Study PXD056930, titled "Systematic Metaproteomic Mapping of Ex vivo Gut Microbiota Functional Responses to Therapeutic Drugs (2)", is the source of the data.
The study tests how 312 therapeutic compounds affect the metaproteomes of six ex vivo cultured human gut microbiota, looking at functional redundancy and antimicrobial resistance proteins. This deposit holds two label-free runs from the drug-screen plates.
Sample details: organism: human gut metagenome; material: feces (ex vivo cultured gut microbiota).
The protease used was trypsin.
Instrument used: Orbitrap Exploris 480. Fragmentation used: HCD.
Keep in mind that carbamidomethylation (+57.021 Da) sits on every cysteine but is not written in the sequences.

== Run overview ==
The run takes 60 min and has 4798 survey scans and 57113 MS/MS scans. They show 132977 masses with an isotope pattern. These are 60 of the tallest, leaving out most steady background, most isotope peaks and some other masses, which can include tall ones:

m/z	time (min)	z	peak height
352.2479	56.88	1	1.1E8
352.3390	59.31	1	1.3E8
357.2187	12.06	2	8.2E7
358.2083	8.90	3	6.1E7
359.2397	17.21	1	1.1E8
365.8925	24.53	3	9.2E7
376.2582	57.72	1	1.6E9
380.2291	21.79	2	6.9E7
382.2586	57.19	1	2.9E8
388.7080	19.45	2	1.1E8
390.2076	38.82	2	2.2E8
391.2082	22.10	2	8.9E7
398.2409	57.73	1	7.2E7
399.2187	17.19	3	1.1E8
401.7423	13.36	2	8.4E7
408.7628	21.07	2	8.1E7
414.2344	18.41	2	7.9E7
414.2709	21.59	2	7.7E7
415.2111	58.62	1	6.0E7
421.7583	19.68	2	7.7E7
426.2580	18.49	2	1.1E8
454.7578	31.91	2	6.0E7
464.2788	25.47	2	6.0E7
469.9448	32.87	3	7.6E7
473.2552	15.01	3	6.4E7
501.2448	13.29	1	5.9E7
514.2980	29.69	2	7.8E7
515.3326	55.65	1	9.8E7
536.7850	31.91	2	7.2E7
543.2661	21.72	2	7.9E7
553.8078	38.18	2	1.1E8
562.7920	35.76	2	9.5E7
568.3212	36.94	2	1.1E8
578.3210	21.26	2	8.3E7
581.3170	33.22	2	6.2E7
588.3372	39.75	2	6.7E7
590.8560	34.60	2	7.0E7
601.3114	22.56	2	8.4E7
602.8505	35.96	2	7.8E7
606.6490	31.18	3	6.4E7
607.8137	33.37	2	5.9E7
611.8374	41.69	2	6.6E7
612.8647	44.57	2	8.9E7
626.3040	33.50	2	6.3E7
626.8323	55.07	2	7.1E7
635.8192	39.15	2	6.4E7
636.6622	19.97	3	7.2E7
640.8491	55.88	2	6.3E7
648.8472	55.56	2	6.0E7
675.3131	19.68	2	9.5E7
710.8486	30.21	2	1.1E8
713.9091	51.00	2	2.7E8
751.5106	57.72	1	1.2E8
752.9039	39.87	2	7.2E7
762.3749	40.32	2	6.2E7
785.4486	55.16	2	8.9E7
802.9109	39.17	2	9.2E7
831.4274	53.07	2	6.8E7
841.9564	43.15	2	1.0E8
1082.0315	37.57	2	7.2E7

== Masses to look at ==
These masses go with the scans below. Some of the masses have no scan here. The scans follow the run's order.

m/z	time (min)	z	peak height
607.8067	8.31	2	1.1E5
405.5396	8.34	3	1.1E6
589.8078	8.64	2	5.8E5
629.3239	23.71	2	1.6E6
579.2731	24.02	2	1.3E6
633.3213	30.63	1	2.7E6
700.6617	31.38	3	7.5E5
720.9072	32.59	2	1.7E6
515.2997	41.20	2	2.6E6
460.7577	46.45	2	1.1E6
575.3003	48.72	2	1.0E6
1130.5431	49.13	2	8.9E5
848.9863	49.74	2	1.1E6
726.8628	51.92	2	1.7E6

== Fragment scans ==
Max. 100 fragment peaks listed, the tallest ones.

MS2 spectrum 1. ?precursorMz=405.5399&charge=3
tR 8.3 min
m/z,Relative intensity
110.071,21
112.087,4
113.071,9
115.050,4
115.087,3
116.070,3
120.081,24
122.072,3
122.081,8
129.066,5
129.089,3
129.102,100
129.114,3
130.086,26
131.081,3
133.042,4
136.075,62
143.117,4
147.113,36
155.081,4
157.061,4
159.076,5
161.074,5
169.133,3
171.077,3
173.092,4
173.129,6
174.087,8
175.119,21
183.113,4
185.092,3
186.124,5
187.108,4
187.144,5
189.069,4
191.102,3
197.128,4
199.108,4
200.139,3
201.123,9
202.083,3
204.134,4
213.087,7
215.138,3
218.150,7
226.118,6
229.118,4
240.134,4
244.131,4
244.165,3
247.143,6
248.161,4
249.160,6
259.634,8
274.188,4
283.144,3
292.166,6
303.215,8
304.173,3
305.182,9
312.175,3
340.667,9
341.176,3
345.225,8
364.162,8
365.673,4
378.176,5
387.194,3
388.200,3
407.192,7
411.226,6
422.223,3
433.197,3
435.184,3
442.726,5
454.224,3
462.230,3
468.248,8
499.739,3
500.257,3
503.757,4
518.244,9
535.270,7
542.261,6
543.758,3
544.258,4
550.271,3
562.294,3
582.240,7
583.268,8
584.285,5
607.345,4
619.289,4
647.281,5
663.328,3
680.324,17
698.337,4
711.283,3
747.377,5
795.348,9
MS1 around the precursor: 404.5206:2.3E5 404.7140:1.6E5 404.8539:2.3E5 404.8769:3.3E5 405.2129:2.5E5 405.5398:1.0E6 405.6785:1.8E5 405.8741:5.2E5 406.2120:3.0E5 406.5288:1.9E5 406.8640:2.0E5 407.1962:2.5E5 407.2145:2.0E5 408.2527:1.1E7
Suggested sequence: KYKDPDYSAK
How sure: 0.99
Annotation:
129.102,y1-H2O
130.086,y1-NH3
136.075,imm. Y
147.113,y1
200.139,y2-H2O
201.123,y2-NH3
218.150,y2
259.634,b4-NH3++
292.166,b2
305.182,y3
340.667,y6++
365.673,b6-NH3++
407.192,int YKD
462.230,y8++
468.248,y4
543.758,y9++
544.258,y9++ isotope
583.268,y5
680.324,y6
795.348,y7

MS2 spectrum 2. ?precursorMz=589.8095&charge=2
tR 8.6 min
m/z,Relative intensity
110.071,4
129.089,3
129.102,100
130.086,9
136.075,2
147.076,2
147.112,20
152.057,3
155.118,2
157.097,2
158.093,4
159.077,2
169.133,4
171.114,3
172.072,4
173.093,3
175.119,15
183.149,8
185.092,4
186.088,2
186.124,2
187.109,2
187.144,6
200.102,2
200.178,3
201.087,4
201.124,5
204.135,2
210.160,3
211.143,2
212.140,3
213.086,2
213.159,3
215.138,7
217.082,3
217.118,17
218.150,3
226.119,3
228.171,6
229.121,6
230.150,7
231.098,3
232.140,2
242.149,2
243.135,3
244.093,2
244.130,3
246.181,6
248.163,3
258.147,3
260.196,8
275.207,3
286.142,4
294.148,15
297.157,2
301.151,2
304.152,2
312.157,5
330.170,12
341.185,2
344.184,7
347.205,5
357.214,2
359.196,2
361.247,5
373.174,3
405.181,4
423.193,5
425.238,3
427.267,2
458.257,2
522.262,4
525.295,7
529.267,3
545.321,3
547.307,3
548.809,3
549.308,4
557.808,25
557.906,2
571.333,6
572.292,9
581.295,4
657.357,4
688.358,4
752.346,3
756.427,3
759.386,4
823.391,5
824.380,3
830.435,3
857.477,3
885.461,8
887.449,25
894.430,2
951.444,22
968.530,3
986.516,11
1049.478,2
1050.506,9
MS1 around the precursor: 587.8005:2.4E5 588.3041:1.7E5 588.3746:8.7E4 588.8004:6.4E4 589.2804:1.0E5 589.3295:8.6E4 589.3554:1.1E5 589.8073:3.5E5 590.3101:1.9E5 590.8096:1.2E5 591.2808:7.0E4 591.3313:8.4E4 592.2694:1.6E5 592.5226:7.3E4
Suggested sequence: KVGAATEVEM[+15.9949]K
How sure: 0.99
Annotation:
129.102,y1-H2O
130.086,y1-NH3
147.112,y1
200.102,int GAA
200.178,a2
210.160,b2-H2O
211.143,b2-NH3
226.119,int AAT-H2O
228.171,b2
230.150,y2-CH4SO
244.130,int AAT
294.148,y2
301.151,int GAAT
359.196,y3-CH4SO
373.174,int AATE
405.181,y3-H2O
423.193,y3
427.267,b5
522.262,y4
557.808,precursor-CH4SO++
581.295,precursor-NH3++
657.357,b7
752.346,y6
756.427,b8
759.386,y7-CH4SO
823.391,y7
857.477,a9
885.461,b9
887.449,y9-CH4SO
894.430,y8
951.444,y9
986.516,y10-CH4SO
1050.506,y10

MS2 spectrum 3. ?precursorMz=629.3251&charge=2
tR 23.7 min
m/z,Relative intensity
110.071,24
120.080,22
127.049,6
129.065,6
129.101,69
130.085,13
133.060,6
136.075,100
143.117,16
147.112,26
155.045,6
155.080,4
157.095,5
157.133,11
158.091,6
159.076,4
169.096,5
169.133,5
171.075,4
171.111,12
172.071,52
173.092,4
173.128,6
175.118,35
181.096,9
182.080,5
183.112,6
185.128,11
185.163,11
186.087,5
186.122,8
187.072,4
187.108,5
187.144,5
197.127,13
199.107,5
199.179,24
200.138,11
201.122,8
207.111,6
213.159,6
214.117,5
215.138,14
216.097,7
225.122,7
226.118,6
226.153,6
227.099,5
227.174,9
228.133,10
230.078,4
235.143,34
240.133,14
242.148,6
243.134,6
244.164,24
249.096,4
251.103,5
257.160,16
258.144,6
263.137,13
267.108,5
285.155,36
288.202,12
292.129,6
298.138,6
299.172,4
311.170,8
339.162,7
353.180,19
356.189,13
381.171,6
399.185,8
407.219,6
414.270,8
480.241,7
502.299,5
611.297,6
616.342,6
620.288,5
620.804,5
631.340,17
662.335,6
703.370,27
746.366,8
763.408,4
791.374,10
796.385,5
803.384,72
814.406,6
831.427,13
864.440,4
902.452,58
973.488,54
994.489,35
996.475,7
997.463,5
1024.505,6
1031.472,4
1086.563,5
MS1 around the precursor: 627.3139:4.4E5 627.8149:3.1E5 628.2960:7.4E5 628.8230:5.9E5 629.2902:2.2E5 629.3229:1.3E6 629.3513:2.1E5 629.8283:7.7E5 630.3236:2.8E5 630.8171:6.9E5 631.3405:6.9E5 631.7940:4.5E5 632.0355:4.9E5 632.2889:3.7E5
Suggested sequence: GNIAVGDEEVVR
How sure: 0.99
Annotation:
155.045,b2-NH3
158.091,y1-NH3
172.071,b2
175.118,y1
228.133,int AVG
257.160,a3
285.155,b3
299.172,int NIA
339.162,b4-NH3
356.189,b4
502.299,y4
620.804,precursor-NH3++
631.340,y5
746.366,y6
803.384,y7
902.452,y8
973.488,y9
1086.563,y10

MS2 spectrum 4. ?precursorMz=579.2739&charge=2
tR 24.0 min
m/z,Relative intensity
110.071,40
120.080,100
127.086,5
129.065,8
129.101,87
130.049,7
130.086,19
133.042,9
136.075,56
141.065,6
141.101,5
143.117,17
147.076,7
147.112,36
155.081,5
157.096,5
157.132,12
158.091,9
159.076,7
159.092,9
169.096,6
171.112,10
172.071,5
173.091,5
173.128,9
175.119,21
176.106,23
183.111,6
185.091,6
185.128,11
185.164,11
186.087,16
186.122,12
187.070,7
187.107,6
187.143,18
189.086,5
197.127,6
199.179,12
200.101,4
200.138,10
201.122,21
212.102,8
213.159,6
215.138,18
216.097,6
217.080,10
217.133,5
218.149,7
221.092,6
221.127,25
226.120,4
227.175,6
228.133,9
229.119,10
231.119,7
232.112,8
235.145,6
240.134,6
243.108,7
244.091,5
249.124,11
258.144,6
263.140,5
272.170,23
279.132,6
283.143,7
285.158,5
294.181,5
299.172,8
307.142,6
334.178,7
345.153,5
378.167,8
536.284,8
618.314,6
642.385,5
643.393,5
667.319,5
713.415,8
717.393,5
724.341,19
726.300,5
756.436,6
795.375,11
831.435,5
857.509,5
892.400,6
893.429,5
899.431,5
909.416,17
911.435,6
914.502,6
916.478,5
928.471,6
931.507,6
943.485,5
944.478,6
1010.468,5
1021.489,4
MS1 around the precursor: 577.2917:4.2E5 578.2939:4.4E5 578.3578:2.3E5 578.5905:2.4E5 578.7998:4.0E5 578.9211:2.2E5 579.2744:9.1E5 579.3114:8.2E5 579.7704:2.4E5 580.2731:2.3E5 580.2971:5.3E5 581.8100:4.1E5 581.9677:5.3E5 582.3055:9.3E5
Suggested sequence: FTNAGMNQFK
How sure: 0.99
Annotation:
120.080,imm. F
129.101,y1-H2O
130.086,y1-NH3
147.112,y1
221.127,a2
243.108,int NAG
249.124,b2
294.181,y2
345.153,b3-H2O
536.284,y4
667.319,y5
724.341,y6
795.375,y7
892.400,y8-NH3
909.416,y8
1010.468,y9

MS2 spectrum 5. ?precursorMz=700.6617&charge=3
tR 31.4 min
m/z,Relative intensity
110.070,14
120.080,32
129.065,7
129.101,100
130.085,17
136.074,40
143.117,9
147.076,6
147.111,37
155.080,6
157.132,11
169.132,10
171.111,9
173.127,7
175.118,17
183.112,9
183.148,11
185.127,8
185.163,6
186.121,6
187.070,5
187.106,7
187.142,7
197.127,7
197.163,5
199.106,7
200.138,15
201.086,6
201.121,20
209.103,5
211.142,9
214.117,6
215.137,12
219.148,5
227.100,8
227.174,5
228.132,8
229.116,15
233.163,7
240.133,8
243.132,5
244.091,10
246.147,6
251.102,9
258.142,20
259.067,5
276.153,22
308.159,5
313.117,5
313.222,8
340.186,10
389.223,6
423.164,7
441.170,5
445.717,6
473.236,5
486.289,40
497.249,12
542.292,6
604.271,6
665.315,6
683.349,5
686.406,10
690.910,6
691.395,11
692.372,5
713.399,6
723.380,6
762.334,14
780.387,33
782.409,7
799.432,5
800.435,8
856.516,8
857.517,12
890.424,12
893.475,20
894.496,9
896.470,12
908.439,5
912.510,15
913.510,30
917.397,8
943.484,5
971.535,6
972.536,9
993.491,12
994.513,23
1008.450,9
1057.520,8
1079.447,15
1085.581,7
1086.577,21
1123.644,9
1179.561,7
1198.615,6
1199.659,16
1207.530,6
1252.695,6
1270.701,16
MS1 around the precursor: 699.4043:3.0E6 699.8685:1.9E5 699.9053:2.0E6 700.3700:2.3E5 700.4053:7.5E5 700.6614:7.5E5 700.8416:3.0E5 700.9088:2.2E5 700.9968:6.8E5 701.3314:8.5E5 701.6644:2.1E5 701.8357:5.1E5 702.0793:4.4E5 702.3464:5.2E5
Suggested sequence: KYRPETDMADLDNFDAAK
How sure: 0.90
Annotation:
120.080,imm. F
129.101,y1-H2O
130.085,y1-NH3
136.074,imm. Y
147.111,y1
201.121,y2-NH3
445.717,b7++
604.271,b10++
665.315,y6
762.334,y7-H2O
890.424,b7
1008.450,y9
1207.530,b10
Another precursor seems to contribute: KAINDGISLPIEK, 2+, precursor 699.40. Ions: b2 200.138, y2 276.153, b3 313.222, y4 486.289, y6 686.406, b9 912.510, y9 971.535

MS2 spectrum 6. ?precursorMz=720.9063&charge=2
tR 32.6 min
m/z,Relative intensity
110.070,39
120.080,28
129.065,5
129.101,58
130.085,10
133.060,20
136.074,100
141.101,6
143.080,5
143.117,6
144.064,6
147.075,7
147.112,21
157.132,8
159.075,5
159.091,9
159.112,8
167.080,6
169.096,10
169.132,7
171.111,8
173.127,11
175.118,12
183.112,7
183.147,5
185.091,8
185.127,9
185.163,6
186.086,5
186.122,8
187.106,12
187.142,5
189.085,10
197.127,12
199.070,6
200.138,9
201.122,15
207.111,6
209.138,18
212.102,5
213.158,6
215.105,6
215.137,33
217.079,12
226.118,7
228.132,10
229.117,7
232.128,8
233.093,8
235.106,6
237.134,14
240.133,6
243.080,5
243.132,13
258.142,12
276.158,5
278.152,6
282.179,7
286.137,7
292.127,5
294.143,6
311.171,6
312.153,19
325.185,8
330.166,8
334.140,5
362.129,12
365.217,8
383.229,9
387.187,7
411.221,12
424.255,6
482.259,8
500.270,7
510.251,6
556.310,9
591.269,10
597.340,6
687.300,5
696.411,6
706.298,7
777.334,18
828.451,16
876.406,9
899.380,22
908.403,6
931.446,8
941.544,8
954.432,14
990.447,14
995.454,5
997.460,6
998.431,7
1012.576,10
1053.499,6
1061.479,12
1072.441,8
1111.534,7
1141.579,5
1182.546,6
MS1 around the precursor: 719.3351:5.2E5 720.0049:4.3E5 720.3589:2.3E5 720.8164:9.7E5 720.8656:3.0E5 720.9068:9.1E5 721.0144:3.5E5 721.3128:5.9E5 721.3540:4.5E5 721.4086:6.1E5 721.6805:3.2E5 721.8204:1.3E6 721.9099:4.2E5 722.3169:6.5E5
Suggested sequence: EISVAIGKSPVQVN
How sure: 0.99
Annotation:
133.060,y1
215.105,y2-NH3
215.137,a2
232.128,y2
243.132,b2
312.153,b3-H2O
330.166,b3
411.221,b4-H2O
482.259,b5-H2O
500.270,b5
556.310,y5
828.451,y8
941.544,y9
1012.576,y10

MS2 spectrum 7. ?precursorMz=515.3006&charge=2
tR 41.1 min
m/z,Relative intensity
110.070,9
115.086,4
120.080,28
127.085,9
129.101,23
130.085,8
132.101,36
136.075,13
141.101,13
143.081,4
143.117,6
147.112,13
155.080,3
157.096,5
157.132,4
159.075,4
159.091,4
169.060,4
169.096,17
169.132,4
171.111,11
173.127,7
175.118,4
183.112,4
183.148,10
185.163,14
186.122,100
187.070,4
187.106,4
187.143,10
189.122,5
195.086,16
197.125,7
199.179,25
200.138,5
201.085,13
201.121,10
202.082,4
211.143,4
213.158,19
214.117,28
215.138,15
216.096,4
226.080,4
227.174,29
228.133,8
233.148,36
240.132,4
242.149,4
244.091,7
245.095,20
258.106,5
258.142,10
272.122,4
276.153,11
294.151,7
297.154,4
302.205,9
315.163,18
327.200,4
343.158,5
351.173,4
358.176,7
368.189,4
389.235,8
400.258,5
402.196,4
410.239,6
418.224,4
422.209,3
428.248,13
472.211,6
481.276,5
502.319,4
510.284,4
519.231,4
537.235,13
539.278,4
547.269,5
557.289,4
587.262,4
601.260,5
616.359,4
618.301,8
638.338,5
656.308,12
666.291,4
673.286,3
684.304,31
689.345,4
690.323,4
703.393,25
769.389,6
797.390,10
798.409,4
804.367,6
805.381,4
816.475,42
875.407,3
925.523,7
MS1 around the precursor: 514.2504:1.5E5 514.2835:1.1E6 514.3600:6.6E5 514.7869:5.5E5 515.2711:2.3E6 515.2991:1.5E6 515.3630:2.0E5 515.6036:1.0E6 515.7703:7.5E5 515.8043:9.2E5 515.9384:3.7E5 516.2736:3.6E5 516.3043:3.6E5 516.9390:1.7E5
Suggested sequence: NVISNLLEK
How sure: 0.99
Annotation:
129.101,y1-H2O
130.085,y1-NH3
147.112,y1
186.122,a2
214.117,b2
258.142,y2-H2O
276.153,y2
297.154,int ISN-H2O
315.163,int ISN
327.200,b3
389.235,y3
428.248,int ISNL
502.319,y4
616.359,y5
703.393,y6
816.475,y7

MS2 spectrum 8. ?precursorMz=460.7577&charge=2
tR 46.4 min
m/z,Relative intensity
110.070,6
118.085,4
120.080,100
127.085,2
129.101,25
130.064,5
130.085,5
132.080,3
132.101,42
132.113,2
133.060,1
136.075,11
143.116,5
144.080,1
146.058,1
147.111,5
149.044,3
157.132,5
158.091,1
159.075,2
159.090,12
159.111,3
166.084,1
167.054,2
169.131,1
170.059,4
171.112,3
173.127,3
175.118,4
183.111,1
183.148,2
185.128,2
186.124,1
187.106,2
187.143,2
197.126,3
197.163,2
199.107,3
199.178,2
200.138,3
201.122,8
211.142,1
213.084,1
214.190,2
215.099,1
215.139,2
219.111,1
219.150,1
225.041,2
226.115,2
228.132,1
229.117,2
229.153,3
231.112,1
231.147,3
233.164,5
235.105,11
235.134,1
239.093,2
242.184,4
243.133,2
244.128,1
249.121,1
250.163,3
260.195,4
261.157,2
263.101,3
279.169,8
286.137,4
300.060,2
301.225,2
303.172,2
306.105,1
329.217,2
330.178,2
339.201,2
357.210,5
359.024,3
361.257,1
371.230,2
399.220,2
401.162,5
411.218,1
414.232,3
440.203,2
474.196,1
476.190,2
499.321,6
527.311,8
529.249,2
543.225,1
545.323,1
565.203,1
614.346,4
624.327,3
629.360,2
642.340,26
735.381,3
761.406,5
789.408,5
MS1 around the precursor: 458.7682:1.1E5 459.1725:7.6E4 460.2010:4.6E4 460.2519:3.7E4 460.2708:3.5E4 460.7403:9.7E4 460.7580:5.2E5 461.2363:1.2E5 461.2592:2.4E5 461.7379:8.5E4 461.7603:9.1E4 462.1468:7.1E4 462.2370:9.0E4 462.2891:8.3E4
Suggested sequence: KLDGIDFL
How sure: 0.98
Annotation:
120.080,imm. F
132.101,y1
143.116,int GI-CO
171.112,int GI
199.107,b4-NH3++
201.122,int LD-CO
214.190,a2
229.117,int LD
235.105,int DF-CO
242.184,b2
261.157,y2-H2O
263.101,int DF
279.169,y2
286.137,int LDG
329.217,a3
339.201,b3-H2O
357.210,b3
399.220,int LDGI
401.162,int DGID
414.232,b4
499.321,a5
527.311,b5
614.346,a6
624.327,b6-H2O
642.340,b6
789.408,b7

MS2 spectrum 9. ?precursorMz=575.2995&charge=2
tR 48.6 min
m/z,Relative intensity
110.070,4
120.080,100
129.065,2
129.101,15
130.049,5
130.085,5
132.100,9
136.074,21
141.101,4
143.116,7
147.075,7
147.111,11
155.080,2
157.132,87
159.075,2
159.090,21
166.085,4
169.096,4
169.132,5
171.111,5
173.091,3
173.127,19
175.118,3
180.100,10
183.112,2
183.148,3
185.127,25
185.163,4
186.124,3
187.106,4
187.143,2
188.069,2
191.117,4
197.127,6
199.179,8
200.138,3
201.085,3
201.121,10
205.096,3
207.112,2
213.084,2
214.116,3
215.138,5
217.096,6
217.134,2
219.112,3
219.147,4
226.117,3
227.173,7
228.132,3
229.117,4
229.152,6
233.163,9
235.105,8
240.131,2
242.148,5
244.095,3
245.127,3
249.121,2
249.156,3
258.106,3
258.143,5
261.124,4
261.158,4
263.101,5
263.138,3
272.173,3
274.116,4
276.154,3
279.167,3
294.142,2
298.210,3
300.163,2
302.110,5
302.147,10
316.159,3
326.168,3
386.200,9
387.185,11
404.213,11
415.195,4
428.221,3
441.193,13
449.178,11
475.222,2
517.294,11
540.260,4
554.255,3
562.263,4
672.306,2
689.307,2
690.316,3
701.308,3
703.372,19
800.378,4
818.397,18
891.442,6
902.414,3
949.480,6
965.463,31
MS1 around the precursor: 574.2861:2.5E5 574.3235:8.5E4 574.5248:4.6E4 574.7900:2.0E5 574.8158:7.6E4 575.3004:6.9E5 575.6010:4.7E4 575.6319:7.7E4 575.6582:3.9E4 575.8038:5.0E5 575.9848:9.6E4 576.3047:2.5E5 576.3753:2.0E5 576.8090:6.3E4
Suggested sequence: AIFDWLQEK
How sure: 0.99
Annotation:
120.080,imm. F
129.101,y1-H2O
130.085,y1-NH3
147.111,y1
157.132,a2
159.090,imm. W
185.127,b2
233.163,int IF-CO
235.105,int FD-CO
242.148,int LQ
258.106,int QE
258.143,y2-H2O
261.158,int IF
263.101,int FD
274.116,int DW-CO
276.154,y2
302.110,int DW
386.200,y3-H2O
387.185,y3-NH3
404.213,y3
415.195,int DWL
449.178,int FDW
517.294,y4
562.263,int IFDW
703.372,y5
818.397,y6
965.463,y7

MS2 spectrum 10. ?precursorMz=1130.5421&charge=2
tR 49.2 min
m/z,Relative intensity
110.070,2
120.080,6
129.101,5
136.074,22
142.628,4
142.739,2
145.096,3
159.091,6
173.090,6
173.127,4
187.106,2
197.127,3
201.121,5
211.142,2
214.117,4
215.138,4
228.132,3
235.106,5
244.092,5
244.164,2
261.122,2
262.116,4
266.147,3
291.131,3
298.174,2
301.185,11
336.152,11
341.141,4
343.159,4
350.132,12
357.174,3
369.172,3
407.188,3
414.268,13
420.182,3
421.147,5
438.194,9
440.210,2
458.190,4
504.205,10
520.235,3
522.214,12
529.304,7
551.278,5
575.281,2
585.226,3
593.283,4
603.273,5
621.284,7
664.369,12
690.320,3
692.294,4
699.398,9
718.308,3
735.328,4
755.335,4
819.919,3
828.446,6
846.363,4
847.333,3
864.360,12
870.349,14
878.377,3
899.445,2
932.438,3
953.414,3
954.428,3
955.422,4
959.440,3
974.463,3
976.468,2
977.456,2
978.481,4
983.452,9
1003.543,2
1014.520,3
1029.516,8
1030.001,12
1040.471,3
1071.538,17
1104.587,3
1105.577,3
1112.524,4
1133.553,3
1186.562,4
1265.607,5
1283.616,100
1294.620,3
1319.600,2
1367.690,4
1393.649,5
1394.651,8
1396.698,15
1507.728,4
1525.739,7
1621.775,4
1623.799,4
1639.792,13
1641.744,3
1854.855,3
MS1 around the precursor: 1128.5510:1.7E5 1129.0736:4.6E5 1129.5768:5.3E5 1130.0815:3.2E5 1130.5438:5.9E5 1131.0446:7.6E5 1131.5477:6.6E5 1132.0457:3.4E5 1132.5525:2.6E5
Suggested sequence: TAYAN[+0.9840]VNEIPDGWEGLDIGPK
How sure: 0.99
Annotation:
129.101,y1-H2O
136.074,imm. Y
145.096,a2
159.091,imm. W
173.090,b2
211.142,int IP
214.117,int VN
235.106,int AY
244.092,int NE
244.164,y2
301.185,y3
336.152,b3
343.159,int VNE
350.132,int YAN[+0.9840]
357.174,int NEI
407.188,b4
414.268,y4
504.205,b5-H2O
522.214,b5
585.226,int PDGWE
603.273,b6-H2O
621.284,b6
699.398,y7
718.308,b7-NH3
735.328,b7
828.446,y8
846.363,b8-H2O
847.333,b8-NH3
864.360,b8
959.440,b9-H2O
977.456,b9
1014.520,y9
1071.538,y10
1186.562,y11
1265.607,y12-H2O
1283.616,y12
1396.698,y13
1507.728,y14-H2O
1525.739,y14
1621.775,y15-H2O
1639.792,y15

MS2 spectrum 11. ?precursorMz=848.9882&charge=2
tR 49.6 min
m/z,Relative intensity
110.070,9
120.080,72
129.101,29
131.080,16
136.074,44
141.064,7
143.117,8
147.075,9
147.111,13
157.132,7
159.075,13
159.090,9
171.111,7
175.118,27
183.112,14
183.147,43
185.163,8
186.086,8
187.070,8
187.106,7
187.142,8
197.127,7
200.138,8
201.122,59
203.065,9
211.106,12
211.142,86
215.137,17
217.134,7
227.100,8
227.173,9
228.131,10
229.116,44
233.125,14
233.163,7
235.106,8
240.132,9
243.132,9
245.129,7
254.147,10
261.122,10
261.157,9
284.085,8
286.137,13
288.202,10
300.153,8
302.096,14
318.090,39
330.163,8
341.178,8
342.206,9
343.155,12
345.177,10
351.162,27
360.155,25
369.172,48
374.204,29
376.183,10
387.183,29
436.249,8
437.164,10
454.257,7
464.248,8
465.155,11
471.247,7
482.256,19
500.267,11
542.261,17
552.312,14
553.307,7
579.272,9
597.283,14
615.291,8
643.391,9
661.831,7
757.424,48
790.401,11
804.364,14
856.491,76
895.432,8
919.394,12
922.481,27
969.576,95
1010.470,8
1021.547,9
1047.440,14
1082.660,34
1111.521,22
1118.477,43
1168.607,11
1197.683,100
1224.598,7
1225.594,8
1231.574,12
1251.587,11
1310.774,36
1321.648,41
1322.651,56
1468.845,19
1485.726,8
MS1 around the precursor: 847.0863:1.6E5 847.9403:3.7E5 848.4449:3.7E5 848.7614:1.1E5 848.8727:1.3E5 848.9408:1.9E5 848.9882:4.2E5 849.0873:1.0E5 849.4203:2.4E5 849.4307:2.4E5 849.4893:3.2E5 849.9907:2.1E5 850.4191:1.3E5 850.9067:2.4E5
Suggested sequence: EVGTIDILVNNAGIIR
How sure: 0.99
Annotation:
175.118,y1
201.122,a2
211.106,b2-H2O
229.116,b2
286.137,b3
288.202,y2
330.163,int TID
369.172,b4-H2O
387.183,b4
482.256,b5-H2O
500.267,b5
597.283,b6-H2O
615.291,b6
643.391,y6
757.424,y7
856.491,y8
969.576,y9
1082.660,y10
1168.607,b11
1197.683,y11
1310.774,y12
1468.845,y14

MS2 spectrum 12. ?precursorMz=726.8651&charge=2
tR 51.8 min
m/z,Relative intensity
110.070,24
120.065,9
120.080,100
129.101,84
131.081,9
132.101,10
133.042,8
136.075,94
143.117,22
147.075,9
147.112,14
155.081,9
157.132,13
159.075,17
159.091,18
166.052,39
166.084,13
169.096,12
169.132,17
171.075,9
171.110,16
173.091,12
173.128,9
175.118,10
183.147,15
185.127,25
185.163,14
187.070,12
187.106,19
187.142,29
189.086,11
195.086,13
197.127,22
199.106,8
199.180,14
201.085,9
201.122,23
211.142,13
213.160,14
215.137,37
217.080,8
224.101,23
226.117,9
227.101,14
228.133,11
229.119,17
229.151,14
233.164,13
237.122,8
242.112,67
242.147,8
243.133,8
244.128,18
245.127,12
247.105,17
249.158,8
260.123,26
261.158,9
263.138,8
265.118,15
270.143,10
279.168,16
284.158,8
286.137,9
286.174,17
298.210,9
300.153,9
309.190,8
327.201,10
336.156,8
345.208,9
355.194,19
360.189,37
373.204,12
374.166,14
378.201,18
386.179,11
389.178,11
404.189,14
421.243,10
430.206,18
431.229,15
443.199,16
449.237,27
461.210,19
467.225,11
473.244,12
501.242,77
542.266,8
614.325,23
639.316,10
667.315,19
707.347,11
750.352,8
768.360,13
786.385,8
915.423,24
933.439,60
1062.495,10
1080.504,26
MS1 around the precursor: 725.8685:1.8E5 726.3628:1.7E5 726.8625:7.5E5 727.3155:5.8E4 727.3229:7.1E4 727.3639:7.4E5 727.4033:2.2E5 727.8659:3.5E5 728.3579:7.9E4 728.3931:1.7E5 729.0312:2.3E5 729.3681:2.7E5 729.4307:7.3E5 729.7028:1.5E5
Suggested sequence: ASTIFPEFVGHTF
How sure: 0.99
Annotation:
110.070,imm. H
120.080,imm. F
131.081,a2
159.075,b2
166.084,y1
242.112,b3-H2O
260.123,b3
345.208,a4
355.194,b4-H2O
373.204,b4
374.166,int FPE
386.179,y3-H2O
404.189,y3
443.199,y4-H2O
449.237,int STIF
461.210,y4
467.225,y8++
542.266,y5-H2O
667.315,int PEFVGH
707.347,y6
915.423,y8-H2O
933.439,y8
1062.495,y9-H2O
1080.504,y9

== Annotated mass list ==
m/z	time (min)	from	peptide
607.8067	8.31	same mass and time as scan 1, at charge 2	KYKDPDYSAK
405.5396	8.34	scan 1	KYKDPDYSAK
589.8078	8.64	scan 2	KVGAATEVEM[+15.9949]K
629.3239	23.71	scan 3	GNIAVGDEEVVR
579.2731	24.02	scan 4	FTNAGMNQFK
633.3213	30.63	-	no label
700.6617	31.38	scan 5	KYRPETDMADLDNFDAAK
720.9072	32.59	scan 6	EISVAIGKSPVQVN
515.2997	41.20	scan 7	NVISNLLEK
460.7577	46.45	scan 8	KLDGIDFL
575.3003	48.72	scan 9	AIFDWLQEK
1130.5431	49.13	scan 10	TAYAN[+0.9840]VNEIPDGWEGLDIGPK
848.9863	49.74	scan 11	EVGTIDILVNNAGIIR
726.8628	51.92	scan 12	ASTIFPEFVGHTF